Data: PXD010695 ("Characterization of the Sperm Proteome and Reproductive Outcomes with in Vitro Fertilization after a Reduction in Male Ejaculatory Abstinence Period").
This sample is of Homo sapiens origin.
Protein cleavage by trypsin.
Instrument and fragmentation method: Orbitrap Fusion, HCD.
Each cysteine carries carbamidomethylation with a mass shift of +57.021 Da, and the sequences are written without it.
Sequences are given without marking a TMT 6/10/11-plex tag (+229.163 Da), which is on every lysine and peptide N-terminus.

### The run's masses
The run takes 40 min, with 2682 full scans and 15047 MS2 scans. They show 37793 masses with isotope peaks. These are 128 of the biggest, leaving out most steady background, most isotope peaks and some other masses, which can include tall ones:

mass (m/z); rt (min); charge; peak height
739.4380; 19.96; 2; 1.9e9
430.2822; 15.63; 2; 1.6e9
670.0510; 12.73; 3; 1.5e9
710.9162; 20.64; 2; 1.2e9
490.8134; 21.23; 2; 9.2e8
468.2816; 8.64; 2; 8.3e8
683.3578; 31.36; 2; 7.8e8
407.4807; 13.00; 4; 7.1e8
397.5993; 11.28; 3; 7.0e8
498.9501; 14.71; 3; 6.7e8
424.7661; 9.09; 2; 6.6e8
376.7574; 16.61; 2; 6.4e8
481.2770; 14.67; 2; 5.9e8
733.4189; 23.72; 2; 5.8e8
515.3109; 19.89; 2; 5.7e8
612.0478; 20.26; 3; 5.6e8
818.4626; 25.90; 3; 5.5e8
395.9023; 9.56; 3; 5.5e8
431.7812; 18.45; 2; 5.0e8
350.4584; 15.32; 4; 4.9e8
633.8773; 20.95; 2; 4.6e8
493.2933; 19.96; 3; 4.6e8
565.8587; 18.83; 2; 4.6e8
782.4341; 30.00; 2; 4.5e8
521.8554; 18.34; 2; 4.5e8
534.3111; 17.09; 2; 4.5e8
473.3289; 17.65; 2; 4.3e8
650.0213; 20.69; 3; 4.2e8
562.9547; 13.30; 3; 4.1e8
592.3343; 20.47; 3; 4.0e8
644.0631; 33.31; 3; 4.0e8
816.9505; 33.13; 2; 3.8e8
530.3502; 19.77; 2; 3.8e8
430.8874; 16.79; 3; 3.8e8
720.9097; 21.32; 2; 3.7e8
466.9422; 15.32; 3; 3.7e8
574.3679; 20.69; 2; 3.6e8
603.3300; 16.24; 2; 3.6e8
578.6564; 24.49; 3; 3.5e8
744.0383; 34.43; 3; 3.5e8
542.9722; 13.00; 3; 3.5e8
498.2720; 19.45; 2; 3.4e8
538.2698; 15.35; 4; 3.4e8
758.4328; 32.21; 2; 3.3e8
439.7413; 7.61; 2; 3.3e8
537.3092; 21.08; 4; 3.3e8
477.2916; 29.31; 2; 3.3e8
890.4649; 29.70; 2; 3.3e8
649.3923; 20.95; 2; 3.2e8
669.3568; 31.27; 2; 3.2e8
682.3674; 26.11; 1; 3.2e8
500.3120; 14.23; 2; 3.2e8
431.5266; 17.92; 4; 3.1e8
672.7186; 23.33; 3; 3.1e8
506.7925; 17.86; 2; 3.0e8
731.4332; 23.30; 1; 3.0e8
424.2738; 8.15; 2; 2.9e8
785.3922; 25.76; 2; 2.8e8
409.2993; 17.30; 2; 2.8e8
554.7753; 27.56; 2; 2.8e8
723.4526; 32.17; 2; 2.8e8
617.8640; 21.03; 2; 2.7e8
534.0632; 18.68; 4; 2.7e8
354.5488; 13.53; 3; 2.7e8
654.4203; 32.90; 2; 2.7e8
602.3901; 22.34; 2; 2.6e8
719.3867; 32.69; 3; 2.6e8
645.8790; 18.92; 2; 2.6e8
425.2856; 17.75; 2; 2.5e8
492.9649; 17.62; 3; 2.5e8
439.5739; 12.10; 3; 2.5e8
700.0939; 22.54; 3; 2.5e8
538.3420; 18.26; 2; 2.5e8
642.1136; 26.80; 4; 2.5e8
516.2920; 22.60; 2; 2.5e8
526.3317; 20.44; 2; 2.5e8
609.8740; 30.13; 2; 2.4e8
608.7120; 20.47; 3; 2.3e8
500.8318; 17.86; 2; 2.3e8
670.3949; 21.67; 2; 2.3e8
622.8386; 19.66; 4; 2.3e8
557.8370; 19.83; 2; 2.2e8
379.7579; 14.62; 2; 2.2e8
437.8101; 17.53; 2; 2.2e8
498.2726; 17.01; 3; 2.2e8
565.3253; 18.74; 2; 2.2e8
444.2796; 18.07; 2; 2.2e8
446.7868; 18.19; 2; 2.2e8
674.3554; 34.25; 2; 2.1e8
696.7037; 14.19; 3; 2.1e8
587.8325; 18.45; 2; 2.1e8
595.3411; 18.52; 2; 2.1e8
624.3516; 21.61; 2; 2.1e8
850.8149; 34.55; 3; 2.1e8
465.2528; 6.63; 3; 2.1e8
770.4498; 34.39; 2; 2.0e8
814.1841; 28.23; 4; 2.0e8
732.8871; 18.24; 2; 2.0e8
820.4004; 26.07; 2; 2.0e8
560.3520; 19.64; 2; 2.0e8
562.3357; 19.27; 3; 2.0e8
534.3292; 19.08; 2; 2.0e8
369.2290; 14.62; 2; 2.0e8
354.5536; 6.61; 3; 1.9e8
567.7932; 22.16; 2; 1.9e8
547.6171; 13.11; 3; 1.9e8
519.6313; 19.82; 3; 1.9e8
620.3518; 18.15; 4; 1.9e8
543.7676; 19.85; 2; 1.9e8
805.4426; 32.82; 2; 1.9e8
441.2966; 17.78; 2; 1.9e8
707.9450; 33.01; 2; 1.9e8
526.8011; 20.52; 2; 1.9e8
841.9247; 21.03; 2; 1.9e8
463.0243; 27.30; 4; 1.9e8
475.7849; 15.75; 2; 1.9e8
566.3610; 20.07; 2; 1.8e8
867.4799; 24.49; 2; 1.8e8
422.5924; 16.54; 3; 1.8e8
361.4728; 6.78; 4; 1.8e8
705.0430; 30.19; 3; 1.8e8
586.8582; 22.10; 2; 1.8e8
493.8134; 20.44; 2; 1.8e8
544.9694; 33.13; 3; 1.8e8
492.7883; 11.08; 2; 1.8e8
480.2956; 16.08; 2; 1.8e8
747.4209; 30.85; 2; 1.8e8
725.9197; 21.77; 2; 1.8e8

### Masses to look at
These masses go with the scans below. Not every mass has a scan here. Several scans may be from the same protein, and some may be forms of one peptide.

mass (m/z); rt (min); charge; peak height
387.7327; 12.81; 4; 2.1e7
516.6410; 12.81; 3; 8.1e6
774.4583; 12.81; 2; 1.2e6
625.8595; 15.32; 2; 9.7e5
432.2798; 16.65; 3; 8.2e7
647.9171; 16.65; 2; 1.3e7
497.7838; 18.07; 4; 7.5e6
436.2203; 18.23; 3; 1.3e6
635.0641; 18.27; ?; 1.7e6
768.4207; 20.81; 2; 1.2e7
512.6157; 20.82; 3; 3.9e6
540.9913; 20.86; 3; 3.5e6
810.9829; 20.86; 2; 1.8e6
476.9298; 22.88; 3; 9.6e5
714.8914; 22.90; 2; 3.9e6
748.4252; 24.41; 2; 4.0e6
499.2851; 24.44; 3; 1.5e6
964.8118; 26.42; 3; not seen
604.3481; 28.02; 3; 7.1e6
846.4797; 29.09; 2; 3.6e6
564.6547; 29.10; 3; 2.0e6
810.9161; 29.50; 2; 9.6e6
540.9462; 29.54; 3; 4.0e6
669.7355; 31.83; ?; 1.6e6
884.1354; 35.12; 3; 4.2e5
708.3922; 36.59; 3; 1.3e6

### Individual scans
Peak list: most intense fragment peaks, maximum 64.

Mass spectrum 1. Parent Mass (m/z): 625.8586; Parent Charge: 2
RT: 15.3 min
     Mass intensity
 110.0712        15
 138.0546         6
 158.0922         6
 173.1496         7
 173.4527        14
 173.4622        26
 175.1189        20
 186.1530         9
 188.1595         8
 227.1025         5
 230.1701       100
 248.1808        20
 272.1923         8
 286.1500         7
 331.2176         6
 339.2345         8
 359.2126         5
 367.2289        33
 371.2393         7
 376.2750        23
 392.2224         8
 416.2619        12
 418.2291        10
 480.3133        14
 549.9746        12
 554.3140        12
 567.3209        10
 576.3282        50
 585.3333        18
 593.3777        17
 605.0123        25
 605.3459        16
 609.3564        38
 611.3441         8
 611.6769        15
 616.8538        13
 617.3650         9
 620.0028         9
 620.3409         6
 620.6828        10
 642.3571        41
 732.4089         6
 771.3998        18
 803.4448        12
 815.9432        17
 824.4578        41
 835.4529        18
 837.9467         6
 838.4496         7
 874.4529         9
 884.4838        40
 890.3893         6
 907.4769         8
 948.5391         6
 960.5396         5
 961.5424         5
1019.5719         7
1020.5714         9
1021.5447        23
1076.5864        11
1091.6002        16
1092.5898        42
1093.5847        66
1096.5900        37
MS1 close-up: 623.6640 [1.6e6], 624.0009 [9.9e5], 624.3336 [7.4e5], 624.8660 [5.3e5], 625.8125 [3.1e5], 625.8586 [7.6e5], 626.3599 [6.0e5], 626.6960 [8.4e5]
Plausible peptides:
* HIEPELAGR (near certain)
From: Vacuolar fusion protein CCZ1 homolog (CCZ1, P86791)
Fragment annotation:
  175.1189 y1
  416.2619 y4
  642.3571 y6
  771.3998 y7
  884.4838 y8
  367.2289 b1
  480.3133 b2
  609.3564 b3
  835.4529 b5
  418.2291 b5²⁺
  948.5391 b6
  1019.5719 b7
  1076.5864 b8
  158.0922 y1-NH3
  286.1500 y3-NH3
  339.2345 a1
  616.8538 precursor-H2O²⁺
  110.0712 imm. H
  230.1701 whole tag

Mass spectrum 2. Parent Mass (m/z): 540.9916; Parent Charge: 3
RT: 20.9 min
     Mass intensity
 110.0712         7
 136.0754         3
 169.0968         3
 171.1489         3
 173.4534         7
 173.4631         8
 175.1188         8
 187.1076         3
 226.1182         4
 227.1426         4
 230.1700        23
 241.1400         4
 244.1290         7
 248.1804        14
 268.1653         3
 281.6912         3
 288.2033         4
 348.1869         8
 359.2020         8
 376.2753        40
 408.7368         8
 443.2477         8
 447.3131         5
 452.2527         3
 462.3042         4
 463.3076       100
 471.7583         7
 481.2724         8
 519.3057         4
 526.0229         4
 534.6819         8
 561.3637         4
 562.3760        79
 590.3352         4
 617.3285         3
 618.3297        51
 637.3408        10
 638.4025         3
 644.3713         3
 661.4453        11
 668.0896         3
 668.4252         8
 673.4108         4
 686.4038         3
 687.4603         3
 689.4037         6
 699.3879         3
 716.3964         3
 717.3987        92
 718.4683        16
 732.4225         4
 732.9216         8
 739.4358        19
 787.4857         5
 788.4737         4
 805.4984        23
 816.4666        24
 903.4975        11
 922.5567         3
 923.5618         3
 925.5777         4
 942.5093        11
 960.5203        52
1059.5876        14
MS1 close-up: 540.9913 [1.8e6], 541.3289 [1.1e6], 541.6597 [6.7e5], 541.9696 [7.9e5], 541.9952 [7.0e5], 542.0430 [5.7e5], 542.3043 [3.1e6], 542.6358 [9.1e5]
Plausible peptides:
* TTGEVVSGVVSK (near certain)
From: Cytoskeleton-associated protein 5 (CKAP5, Q14008)
Fragment annotation:
  376.2753 y1
  463.3076 y2
  562.3760 y3
  281.6912 y3²⁺
  661.4453 y4
  718.4683 y5
  805.4984 y6
  618.3297 b4
  717.3987 b5
  816.4666 b6
  903.4975 b7
  960.5203 b8
  1059.5876 b9
  787.4857 y6-H2O
  788.4737 y6-NH3
  699.3879 b5-H2O
  942.5093 b8-H2O
  590.3352 a4
  689.4037 a5
  169.0968 int VS-H2O
  187.1076 int VS
  226.1182 int VSG-H2O
  244.1290 int VSG
  230.1700 whole tag

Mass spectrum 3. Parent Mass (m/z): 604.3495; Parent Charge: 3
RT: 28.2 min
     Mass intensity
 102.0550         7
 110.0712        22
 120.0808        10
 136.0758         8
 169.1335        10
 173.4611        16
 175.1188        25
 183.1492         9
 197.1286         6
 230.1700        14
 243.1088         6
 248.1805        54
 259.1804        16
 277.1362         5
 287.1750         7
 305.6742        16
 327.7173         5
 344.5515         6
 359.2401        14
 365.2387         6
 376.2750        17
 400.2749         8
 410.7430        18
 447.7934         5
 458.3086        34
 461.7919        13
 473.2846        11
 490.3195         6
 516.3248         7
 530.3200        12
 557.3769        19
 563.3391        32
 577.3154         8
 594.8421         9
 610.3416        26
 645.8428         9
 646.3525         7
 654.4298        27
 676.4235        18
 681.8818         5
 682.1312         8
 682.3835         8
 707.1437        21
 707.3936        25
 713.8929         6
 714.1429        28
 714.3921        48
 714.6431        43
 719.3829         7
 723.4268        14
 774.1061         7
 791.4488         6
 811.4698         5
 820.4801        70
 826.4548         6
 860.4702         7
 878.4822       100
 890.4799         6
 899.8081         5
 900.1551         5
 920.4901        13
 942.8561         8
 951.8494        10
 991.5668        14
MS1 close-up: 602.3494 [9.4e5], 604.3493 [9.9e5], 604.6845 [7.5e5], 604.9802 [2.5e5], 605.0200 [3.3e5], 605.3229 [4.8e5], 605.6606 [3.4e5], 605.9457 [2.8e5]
Plausible peptides:
* GLYLSDIPIHNALR (near certain)
From: Guanylate cyclase soluble subunit alpha-1 (GUCY1A1, Q02108)
Fragment annotation:
  175.1188 y1
  359.2401 y3
  473.2846 y4
  610.3416 y5
  305.6742 y5²⁺
  723.4268 y6
  820.4801 y7
  410.7430 y7²⁺
  400.2749 b2
  563.3391 b3
  676.4235 b4
  878.4822 b6
  991.5668 b7
  860.4702 b6-H2O
  110.0712 imm. H
  136.0758 imm. Y
  230.1700 whole tag

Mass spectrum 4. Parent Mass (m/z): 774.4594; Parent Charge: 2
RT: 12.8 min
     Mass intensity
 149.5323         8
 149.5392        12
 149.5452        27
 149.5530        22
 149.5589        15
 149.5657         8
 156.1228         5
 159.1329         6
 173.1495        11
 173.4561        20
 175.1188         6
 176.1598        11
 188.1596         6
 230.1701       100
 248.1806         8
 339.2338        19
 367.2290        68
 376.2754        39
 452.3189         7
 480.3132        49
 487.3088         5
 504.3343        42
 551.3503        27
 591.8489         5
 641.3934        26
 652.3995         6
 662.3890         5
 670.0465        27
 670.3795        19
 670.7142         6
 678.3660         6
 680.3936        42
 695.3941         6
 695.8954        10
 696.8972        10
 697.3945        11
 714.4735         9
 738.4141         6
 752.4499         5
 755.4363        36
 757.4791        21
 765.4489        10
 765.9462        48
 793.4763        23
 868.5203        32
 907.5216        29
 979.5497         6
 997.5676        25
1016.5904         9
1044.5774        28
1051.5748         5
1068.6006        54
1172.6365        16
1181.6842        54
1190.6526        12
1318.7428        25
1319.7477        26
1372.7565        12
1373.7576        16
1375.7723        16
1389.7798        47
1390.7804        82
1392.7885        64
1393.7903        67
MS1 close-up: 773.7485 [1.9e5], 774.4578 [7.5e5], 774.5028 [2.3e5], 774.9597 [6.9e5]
Plausible peptides:
* HLAELNHQK (near certain)
From: Prosaposin (PSAP, P07602)
Fragment annotation:
  376.2754 y1
  504.3343 y2
  641.3934 y3
  755.4363 y4
  868.5203 y5
  997.5676 y6
  1068.6006 y7
  1181.6842 y8
  367.2290 b1
  480.3132 b2
  551.3503 b3
  680.3936 b4
  793.4763 b5
  907.5216 b6
  1044.5774 b7
  1172.6365 b8
  487.3088 y2-NH3
  738.4141 y4-NH3
  979.5497 y6-H2O
  1051.5748 y7-NH3
  662.3890 b4-H2O
  339.2338 a1
  452.3189 a2
  652.3995 a4
  1016.5904 a7
  765.4489 precursor-H2O²⁺
  765.9462 precursor-NH3²⁺
  230.1701 whole tag

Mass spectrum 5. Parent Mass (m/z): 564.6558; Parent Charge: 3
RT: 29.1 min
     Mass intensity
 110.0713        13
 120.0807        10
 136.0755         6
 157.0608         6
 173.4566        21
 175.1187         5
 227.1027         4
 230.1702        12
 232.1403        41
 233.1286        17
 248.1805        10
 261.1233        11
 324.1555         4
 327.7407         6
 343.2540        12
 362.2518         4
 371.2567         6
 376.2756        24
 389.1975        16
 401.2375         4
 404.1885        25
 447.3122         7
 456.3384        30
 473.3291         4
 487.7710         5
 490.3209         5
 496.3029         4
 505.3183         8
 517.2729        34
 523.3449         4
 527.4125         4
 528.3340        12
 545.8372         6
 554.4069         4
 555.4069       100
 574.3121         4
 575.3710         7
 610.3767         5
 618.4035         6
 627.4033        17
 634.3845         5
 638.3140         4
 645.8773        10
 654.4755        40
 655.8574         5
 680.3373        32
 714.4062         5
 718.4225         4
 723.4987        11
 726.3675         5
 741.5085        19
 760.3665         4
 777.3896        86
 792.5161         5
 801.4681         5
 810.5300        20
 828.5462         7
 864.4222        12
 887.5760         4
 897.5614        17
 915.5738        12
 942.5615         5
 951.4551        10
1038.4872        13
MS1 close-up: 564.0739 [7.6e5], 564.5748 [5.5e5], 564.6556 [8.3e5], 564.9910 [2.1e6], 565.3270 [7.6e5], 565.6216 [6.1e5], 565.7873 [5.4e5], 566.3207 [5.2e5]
Plausible peptides:
* LLVVSSSPYLGDGR (near certain)
From: Maestro heat-like repeat-containing protein family member 1 (MROH1, Q8NDA8)
Fragment annotation:
  175.1187 y1
  232.1403 y2
  404.1885 y4
  517.2729 y5
  680.3373 y6
  777.3896 y7
  389.1975 y7²⁺
  864.4222 y8
  951.4551 y9
  1038.4872 y10
  343.2540 b1
  456.3384 b2
  555.4069 b3
  654.4755 b4
  741.5085 b5
  828.5462 b6
  915.5738 b7
  760.3665 y7-NH3
  723.4987 b5-H2O
  810.5300 b6-H2O
  897.5614 b7-H2O
  527.4125 a3
  887.5760 a7
  233.1286 int PY-CO
  261.1233 int PY
  136.0755 imm. Y
  230.1702 whole tag

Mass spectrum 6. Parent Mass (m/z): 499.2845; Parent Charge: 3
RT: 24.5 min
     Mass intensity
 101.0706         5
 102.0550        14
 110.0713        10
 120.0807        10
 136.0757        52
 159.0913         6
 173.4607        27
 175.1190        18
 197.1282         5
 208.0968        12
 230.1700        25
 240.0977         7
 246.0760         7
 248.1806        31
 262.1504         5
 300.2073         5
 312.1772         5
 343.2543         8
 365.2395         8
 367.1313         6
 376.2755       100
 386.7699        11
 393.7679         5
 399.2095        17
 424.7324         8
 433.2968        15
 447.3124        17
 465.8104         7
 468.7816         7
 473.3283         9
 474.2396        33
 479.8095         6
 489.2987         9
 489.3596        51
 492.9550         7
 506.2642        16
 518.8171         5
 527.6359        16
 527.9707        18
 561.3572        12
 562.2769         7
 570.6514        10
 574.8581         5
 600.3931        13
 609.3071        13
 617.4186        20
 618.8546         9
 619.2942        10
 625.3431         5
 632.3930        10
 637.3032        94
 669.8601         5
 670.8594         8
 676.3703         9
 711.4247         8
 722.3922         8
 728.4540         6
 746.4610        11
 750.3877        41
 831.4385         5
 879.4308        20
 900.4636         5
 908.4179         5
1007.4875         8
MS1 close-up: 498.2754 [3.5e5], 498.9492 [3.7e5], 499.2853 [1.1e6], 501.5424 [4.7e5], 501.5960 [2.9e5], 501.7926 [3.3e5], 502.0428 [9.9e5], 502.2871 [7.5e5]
Plausible peptides:
* DEYIEQLK (near certain)
From: Cytoskeleton-associated protein 5 (CKAP5, Q14008)
Fragment annotation:
  376.2755 y1
  489.3596 y2
  617.4186 y3
  746.4610 y4
  474.2396 b2
  637.3032 b3
  750.3877 b4
  879.4308 b5
  1007.4875 b6
  600.3931 y3-NH3
  728.4540 y4-H2O
  619.2942 b3-H2O
  609.3071 a3
  722.3922 a4
  101.0706 imm. Q
  102.0550 imm. E
  136.0757 imm. Y
  230.1700 whole tag

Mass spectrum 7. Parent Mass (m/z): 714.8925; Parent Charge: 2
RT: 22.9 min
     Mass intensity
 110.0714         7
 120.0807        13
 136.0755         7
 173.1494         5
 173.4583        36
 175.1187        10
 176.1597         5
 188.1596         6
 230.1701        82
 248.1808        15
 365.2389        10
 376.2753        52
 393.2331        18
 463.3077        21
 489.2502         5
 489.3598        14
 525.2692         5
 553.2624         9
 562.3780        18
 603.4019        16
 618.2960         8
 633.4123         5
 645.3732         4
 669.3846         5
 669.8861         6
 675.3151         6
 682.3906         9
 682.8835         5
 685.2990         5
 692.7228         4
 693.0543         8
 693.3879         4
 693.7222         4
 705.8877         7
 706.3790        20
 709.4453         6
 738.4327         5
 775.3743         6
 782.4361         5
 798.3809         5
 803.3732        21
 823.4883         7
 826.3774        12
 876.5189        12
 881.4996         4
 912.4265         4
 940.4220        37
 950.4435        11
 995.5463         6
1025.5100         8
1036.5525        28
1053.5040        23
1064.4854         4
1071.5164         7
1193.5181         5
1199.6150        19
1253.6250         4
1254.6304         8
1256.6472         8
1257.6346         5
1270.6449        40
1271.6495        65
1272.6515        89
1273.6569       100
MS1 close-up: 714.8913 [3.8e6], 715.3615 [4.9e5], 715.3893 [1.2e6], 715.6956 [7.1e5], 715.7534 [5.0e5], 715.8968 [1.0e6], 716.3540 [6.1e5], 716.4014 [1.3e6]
Plausible peptides:
* YCCLNIK (near certain)
From: Beta-defensin 127 (DEFB127, Q9H1M4)
Fragment annotation:
  376.2753 y1
  489.3598 y2
  603.4019 y3
  876.5189 y5
  1036.5525 y6
  393.2331 b1
  553.2624 b2
  826.3774 b4
  940.4220 b5
  1053.5040 b6
  365.2389 a1
  525.2692 a2
  685.2990 a3
  798.3809 a4
  912.4265 a5
  1025.5100 a6
  705.8877 precursor-H2O²⁺
  706.3790 precursor-NH3²⁺
  136.0755 imm. Y
  230.1701 whole tag
Probably co-isolated: GSDEGQFNEQNFVSK (3+, m/z 715.36): y2 463.3077, b3 489.2502, y3 562.3780, b4 618.2960, b5 675.3151, y4 709.4453, b6 803.3732, y5 823.4883, b7 950.4435, b8 1064.4854, b9 1193.5181

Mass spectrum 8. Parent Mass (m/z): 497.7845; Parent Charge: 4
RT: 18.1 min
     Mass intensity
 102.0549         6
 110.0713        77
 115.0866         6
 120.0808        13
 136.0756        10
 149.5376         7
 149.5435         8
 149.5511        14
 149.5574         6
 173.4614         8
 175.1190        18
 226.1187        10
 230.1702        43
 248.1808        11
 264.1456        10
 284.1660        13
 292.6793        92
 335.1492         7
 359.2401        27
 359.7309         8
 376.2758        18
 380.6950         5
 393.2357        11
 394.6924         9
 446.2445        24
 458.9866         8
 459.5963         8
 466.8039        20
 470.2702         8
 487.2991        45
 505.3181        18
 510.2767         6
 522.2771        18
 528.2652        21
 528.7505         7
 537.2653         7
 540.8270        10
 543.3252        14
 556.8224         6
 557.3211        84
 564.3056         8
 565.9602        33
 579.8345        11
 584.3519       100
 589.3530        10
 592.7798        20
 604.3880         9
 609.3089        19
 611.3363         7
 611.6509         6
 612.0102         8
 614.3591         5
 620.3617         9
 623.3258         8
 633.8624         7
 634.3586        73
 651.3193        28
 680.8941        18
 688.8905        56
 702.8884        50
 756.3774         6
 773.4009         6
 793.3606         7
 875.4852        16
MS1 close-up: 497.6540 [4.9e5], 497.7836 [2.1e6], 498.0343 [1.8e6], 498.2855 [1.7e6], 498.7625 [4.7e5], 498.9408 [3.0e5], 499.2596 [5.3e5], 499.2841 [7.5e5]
Plausible peptides:
* TDYFKPGHPQALR (near certain)
From: Dynein regulatory complex subunit 7 (DRC7, Q8IY82)
Fragment annotation:
  175.1190 y1
  359.2401 y3
  487.2991 y4
  584.3519 y5
  292.6793 y5²⁺
  875.4852 y8
  446.2445 b2
  609.3089 b3
  756.3774 b4
  557.3211 b5²⁺
  634.3586 b7²⁺
  702.8884 b8²⁺
  470.2702 y4-NH3
  284.1660 y5-NH3²⁺
  226.1187 int PQ
  110.0713 imm. H
  120.0808 imm. F
  136.0756 imm. Y
  230.1702 whole tag

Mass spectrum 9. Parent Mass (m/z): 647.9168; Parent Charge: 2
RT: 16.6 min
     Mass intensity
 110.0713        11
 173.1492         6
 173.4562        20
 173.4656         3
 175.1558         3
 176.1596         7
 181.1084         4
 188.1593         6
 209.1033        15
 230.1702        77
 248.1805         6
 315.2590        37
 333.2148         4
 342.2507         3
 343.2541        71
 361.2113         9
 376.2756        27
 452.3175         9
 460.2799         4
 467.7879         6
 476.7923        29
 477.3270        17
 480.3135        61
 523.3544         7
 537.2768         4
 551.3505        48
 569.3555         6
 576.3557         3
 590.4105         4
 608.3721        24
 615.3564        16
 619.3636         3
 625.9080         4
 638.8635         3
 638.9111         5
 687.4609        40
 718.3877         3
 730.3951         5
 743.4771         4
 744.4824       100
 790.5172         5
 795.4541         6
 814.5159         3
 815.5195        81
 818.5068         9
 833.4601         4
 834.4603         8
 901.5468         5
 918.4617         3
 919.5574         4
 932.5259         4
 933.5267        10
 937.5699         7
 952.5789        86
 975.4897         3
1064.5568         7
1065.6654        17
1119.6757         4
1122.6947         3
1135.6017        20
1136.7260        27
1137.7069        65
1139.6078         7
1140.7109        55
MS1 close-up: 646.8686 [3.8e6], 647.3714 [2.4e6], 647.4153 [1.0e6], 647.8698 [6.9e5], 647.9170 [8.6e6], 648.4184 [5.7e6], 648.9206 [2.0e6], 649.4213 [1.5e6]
Plausible peptides:
* IHAGPITK (near certain)
From: 26S proteasome regulatory subunit 10B (PSMC6, P62333)
Fragment annotation:
  376.2756 y1
  477.3270 y2
  590.4105 y3
  687.4609 y4
  744.4824 y5
  815.5195 y6
  952.5789 y7
  476.7923 y7²⁺
  343.2541 b1
  480.3135 b2
  551.3505 b3
  608.3721 b4
  818.5068 b6
  919.5574 b7
  460.2799 b7²⁺
  467.7879 y7-H2O²⁺
  901.5468 b7-H2O
  315.2590 a1
  452.3175 a2
  523.3544 a3
  790.5172 a6
  638.9111 precursor-H2O²⁺
  181.1084 int HA-CO
  209.1033 int HA
  110.0713 imm. H
  230.1702 whole tag

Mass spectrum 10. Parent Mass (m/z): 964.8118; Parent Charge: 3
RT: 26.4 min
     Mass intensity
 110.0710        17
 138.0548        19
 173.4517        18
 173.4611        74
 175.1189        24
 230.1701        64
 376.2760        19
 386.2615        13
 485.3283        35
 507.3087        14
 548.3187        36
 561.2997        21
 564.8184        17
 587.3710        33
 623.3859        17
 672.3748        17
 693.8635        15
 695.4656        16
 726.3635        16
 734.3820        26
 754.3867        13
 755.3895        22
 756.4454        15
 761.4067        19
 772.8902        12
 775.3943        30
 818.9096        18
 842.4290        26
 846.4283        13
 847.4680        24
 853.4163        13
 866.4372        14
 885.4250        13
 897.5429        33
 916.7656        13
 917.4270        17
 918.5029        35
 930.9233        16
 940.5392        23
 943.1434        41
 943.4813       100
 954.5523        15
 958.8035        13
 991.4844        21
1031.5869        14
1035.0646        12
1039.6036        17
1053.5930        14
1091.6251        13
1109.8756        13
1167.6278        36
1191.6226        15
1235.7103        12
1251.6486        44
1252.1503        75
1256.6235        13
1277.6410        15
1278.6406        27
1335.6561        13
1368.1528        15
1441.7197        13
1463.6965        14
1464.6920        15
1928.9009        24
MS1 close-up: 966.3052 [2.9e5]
Plausible peptides:
* VKEM[Oxidation]DDEEYSCIALGEPLYR at M+1 (near certain)
From: PRKCA-binding protein (PICK1, Q9NRD5)
Fragment annotation:
  175.1189 y1
  548.3187 y4
  734.3820 y6
  847.4680 y7
  918.5029 y8
  1031.5869 y9
  1191.6226 y10
  1278.6406 y11
  1441.7197 y12
  930.9233 b11²⁺
  943.1434 precursor-CH4SO³⁺
  958.8035 precursor-NH3³⁺
  230.1701 whole tag
  943.4813 precursor-CH4SO³⁺ isotope

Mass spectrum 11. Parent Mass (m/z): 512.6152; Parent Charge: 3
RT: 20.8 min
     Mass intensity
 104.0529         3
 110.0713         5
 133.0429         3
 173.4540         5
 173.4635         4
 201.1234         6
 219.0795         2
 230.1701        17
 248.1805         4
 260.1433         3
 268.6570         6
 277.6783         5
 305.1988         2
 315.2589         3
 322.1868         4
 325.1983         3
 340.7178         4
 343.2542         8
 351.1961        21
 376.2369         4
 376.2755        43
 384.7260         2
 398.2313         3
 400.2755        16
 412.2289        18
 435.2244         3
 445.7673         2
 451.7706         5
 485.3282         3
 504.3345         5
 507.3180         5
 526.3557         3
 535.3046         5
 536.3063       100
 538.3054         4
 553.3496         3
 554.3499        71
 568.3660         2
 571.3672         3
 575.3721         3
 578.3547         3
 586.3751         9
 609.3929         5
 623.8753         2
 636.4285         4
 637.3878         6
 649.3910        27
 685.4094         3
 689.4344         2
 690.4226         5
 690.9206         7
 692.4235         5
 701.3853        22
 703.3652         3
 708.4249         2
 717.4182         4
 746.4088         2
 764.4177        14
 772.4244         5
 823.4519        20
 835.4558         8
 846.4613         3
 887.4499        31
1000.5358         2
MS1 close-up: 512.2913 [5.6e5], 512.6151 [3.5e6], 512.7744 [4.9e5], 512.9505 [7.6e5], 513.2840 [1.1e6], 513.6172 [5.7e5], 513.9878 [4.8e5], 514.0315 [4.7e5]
Plausible peptides:
* LGPGM[Oxidation]ADICK (near certain)
From: Prosaposin (PSAP, P07602)
Fragment annotation:
  376.2755 y1
  536.3063 y2
  268.6570 y2²⁺
  649.3910 y3
  325.1983 y3²⁺
  764.4177 y4
  835.4558 y5
  343.2542 b1
  400.2755 b2
  554.3499 b4
  701.3853 b5
  772.4244 b6
  887.4499 b7
  1000.5358 b8
  260.1433 y2-NH3²⁺
  746.4088 y4-H2O
  637.3878 b5-CH4SO
  708.4249 b6-CH4SO
  823.4519 b7-CH4SO
  315.2589 a1
  526.3557 a4
  219.0795 int M[Oxidation]A
  104.0529 imm. M
  133.0429 imm. C(cam)
  230.1701 whole tag
Probably co-isolated: IAATMENAQK (3+, m/z 512.29): b3 485.3282, y2 504.3345, y3 575.3721, b4 586.3751, b5 717.4182, b6 846.4613

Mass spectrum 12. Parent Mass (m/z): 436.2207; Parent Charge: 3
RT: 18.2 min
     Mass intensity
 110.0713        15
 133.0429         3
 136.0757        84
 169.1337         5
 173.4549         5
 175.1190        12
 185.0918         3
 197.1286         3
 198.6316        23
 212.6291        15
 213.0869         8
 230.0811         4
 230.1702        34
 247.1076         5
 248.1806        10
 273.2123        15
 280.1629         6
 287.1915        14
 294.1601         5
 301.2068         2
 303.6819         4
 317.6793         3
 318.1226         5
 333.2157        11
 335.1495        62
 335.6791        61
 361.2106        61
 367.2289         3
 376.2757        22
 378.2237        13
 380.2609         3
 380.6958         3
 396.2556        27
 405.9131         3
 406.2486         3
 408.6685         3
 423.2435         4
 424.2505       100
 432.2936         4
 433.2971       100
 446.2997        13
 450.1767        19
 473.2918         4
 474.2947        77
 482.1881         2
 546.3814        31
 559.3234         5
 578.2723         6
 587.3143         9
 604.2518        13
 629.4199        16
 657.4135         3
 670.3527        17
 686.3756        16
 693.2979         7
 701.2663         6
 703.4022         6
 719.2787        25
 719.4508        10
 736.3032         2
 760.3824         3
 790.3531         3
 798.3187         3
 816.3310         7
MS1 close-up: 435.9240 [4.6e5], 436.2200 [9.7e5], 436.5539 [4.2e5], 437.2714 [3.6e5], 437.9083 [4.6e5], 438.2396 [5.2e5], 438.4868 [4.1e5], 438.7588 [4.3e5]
Plausible peptides: unknown

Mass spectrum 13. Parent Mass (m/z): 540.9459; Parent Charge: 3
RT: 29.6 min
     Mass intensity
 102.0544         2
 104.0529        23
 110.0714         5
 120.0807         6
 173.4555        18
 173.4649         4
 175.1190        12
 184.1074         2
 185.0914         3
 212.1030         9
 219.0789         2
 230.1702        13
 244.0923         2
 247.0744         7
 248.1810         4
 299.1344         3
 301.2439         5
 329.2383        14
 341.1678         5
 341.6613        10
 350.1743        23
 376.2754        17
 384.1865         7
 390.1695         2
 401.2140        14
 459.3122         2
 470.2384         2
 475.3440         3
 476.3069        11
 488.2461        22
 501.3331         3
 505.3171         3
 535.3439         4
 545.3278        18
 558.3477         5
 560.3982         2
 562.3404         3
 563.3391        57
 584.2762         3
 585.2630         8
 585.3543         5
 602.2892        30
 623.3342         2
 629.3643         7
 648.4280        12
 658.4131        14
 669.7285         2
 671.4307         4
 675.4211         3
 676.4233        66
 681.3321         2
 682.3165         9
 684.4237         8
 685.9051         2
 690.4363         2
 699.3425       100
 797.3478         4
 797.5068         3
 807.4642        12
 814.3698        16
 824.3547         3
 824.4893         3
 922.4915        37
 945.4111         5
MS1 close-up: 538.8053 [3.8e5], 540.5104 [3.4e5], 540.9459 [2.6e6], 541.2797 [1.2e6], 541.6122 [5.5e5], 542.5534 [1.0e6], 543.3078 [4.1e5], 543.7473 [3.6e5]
Plausible peptides:
* VFSLMDPNSPER (near certain)
From: Golgi to ER traffic protein 4 homolog (GET4, Q7L5D6)
Fragment annotation:
  175.1190 y1
  401.2140 y3
  488.2461 y4
  602.2892 y5
  699.3425 y6
  350.1743 y6²⁺
  814.3698 y7
  945.4111 y8
  329.2383 b1
  476.3069 b2
  563.3391 b3
  676.4233 b4
  807.4642 b5
  922.4915 b6
  384.1865 y3-NH3
  470.2384 y4-H2O
  584.2762 y5-H2O
  585.2630 y5-NH3
  681.3321 y6-H2O
  682.3165 y6-NH3
  341.1678 y6-H2O²⁺
  341.6613 y6-NH3²⁺
  797.3478 y7-NH3
  545.3278 b3-H2O
  658.4131 b4-H2O
  301.2439 a1
  535.3439 a3
  648.4280 a4
  184.1074 int PN-CO
  185.0914 int SP
  212.1030 int PN
  219.0789 int MD-CO
  247.0744 int MD
  299.1344 int PNS
  102.0544 imm. E
  104.0529 imm. M
  120.0807 imm. F
  230.1702 whole tag

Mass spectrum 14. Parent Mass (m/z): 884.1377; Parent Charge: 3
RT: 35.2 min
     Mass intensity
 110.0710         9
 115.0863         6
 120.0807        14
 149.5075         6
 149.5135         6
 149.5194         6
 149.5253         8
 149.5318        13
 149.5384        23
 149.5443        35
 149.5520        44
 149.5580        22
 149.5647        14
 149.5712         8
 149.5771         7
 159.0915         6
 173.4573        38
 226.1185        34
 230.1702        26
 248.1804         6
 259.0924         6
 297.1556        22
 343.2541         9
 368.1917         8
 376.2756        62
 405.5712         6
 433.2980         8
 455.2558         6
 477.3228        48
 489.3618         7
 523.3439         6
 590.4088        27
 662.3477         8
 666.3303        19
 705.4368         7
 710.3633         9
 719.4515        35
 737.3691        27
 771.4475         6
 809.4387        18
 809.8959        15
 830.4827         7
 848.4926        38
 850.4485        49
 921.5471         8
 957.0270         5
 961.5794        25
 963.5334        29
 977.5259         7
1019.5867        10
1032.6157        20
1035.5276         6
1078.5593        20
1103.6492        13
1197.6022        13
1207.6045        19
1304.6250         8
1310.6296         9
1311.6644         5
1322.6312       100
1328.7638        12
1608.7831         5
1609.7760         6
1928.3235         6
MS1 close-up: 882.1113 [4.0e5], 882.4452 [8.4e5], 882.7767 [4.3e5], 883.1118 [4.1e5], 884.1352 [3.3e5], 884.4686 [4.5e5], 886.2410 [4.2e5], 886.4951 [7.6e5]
Plausible peptides:
* SFSDALIDEDPQAALEELTK (near certain)
From: Protein SGT1 homolog (SUGT1, Q9Y2Z0)
Fragment annotation:
  376.2756 y1
  477.3228 y2
  590.4088 y3
  719.4515 y4
  848.4926 y5
  961.5794 y6
  1032.6157 y7
  1103.6492 y8
  1328.7638 y10
  666.3303 b4
  737.3691 b5
  850.4485 b6
  963.5334 b7
  1078.5593 b8
  1207.6045 b9
  1322.6312 b10
  830.4827 y5-H2O
  1304.6250 b10-H2O
  226.1185 int PQ
  259.0924 int EE
  297.1556 int PQA
  368.1917 int PQAA
  120.0807 imm. F
  230.1702 whole tag

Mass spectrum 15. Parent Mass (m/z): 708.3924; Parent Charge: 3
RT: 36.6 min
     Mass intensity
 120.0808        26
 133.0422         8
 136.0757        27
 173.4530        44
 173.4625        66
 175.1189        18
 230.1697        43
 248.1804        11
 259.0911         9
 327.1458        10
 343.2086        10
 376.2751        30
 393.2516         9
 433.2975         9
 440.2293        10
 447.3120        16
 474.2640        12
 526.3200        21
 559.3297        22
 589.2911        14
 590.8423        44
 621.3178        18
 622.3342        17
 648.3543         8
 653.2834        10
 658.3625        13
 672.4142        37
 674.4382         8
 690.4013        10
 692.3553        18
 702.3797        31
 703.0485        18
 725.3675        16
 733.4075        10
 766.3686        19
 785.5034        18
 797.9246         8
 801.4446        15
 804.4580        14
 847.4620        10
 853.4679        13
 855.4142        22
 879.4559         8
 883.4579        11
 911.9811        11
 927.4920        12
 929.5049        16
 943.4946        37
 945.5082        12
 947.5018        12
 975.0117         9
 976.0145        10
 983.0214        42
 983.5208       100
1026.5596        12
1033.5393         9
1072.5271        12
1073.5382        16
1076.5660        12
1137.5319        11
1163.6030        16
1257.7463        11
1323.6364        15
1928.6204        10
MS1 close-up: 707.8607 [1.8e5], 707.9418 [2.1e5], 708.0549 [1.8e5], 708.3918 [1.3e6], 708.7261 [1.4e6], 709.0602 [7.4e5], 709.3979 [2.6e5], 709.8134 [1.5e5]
Plausible peptides:
* AEVEVADELLENLAK, carrying a sodium ion in place of a proton (+21.982 Da) at an undetermined site (very likely)
From: Golgi to ER traffic protein 4 homolog (GET4, Q7L5D6)
Fragment annotation:
  376.2751 y1
  447.3120 y2
  674.4382 y4
  526.3200 y7²⁺
  590.8423 y8²⁺
  648.3543 y9²⁺
  733.4075 y11²⁺
  797.9246 y12²⁺
  847.4620 y13²⁺
  911.9811 y14²⁺
  658.3625 b4
  943.4946 b7
  1072.5271 b8
  230.1697 whole tag

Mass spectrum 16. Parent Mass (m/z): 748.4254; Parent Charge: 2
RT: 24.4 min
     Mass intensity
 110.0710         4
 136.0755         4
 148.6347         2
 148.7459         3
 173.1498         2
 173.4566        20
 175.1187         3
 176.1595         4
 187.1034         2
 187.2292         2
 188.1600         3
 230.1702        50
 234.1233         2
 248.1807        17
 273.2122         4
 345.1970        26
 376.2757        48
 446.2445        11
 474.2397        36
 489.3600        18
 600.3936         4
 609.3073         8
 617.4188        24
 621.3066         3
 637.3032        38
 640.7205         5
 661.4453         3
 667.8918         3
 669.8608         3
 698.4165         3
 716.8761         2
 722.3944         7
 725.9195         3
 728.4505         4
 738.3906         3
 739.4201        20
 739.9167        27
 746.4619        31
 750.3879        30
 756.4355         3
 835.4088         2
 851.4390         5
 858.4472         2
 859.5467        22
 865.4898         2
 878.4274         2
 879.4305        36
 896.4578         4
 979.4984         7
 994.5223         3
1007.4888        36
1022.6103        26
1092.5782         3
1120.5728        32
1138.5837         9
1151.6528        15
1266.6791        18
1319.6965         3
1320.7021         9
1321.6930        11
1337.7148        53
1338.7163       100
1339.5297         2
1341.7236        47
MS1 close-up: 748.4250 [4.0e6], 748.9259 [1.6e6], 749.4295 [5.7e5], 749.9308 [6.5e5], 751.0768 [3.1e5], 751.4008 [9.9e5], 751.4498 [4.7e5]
The same neutral mass as scan 6, in a different charge state and at about the same time. Shared peaks include scan 6's b3, b4, b5, b6, y1, y2, y3 and y4.
Plausible peptides:
* DEYIEQLK (near certain)
From: Cytoskeleton-associated protein 5 (CKAP5, Q14008)
Fragment annotation:
  376.2757 y1
  489.3600 y2
  617.4188 y3
  746.4619 y4
  859.5467 y5
  1022.6103 y6
  1151.6528 y7
  345.1970 b1
  474.2397 b2
  637.3032 b3
  750.3879 b4
  879.4305 b5
  1007.4888 b6
  1120.5728 b7
  600.3936 y3-NH3
  728.4505 y4-H2O
  446.2445 a2
  609.3073 a3
  722.3944 a4
  851.4390 a5
  979.4984 a6
  1092.5782 a7
  739.4201 precursor-H2O²⁺
  739.9167 precursor-NH3²⁺
  136.0755 imm. Y
  230.1702 whole tag

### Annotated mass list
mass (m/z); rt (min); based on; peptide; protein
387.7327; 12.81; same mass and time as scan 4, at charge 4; HLAELNHQK; PSAP
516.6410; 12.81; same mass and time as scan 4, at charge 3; HLAELNHQK; PSAP
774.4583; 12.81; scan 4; HLAELNHQK; PSAP
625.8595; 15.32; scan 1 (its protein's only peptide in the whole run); HIEPELAGR; CCZ1 (rests on one peptide)
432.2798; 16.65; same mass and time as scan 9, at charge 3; IHAGPITK; PSMC6
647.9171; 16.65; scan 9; IHAGPITK; PSMC6
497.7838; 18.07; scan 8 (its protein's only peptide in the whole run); TDYFKPGHPQALR; DRC7 (rests on one peptide)
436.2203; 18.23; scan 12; unknown; -
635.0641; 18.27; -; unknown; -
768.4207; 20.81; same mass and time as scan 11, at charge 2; LGPGM[Oxidation]ADICK; PSAP
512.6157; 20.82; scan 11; LGPGM[Oxidation]ADICK; PSAP
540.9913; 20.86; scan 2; TTGEVVSGVVSK; CKAP5
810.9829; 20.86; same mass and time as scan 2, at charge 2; TTGEVVSGVVSK; CKAP5
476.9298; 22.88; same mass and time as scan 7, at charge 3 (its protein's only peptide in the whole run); YCCLNIK; DEFB127 (rests on one peptide)
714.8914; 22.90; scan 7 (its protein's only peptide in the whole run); YCCLNIK; DEFB127 (rests on one peptide)
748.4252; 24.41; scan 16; DEYIEQLK; CKAP5
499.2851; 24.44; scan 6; DEYIEQLK; CKAP5
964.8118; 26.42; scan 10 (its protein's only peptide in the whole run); VKEM[Oxidation]DDEEYSCIALGEPLYR at M+1; PICK1 (rests on one peptide)
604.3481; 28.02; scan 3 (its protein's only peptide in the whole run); GLYLSDIPIHNALR; GUCY1A1 (rests on one peptide)
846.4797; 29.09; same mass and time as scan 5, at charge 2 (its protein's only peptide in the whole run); LLVVSSSPYLGDGR; MROH1 (rests on one peptide)
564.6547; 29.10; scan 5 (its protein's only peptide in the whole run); LLVVSSSPYLGDGR; MROH1 (rests on one peptide)
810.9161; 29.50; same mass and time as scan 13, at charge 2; VFSLMDPNSPER; GET4
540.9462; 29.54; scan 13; VFSLMDPNSPER; GET4
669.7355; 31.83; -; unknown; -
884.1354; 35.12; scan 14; SFSDALIDEDPQAALEELTK; SUGT1
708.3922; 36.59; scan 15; AEVEVADELLENLAK plus a sodium ion in place of a proton (+21.982 Da), site not determined; GET4

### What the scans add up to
- Scans 2, 6 and 16: 2 peptides of Cytoskeleton-associated protein 5 (CKAP5, Q14008). These scans cover residues 85-96 and 1190-1197 of its 2032 residues.
- Scans 4 and 11: 2 peptides of Prosaposin (PSAP, P07602). These scans cover residues 144-152 and 233-242 of its 524 residues.
- Scans 13 and 15: 2 peptides of Golgi to ER traffic protein 4 homolog (GET4, Q7L5D6). These scans cover residues 96-122 of its 327 residues.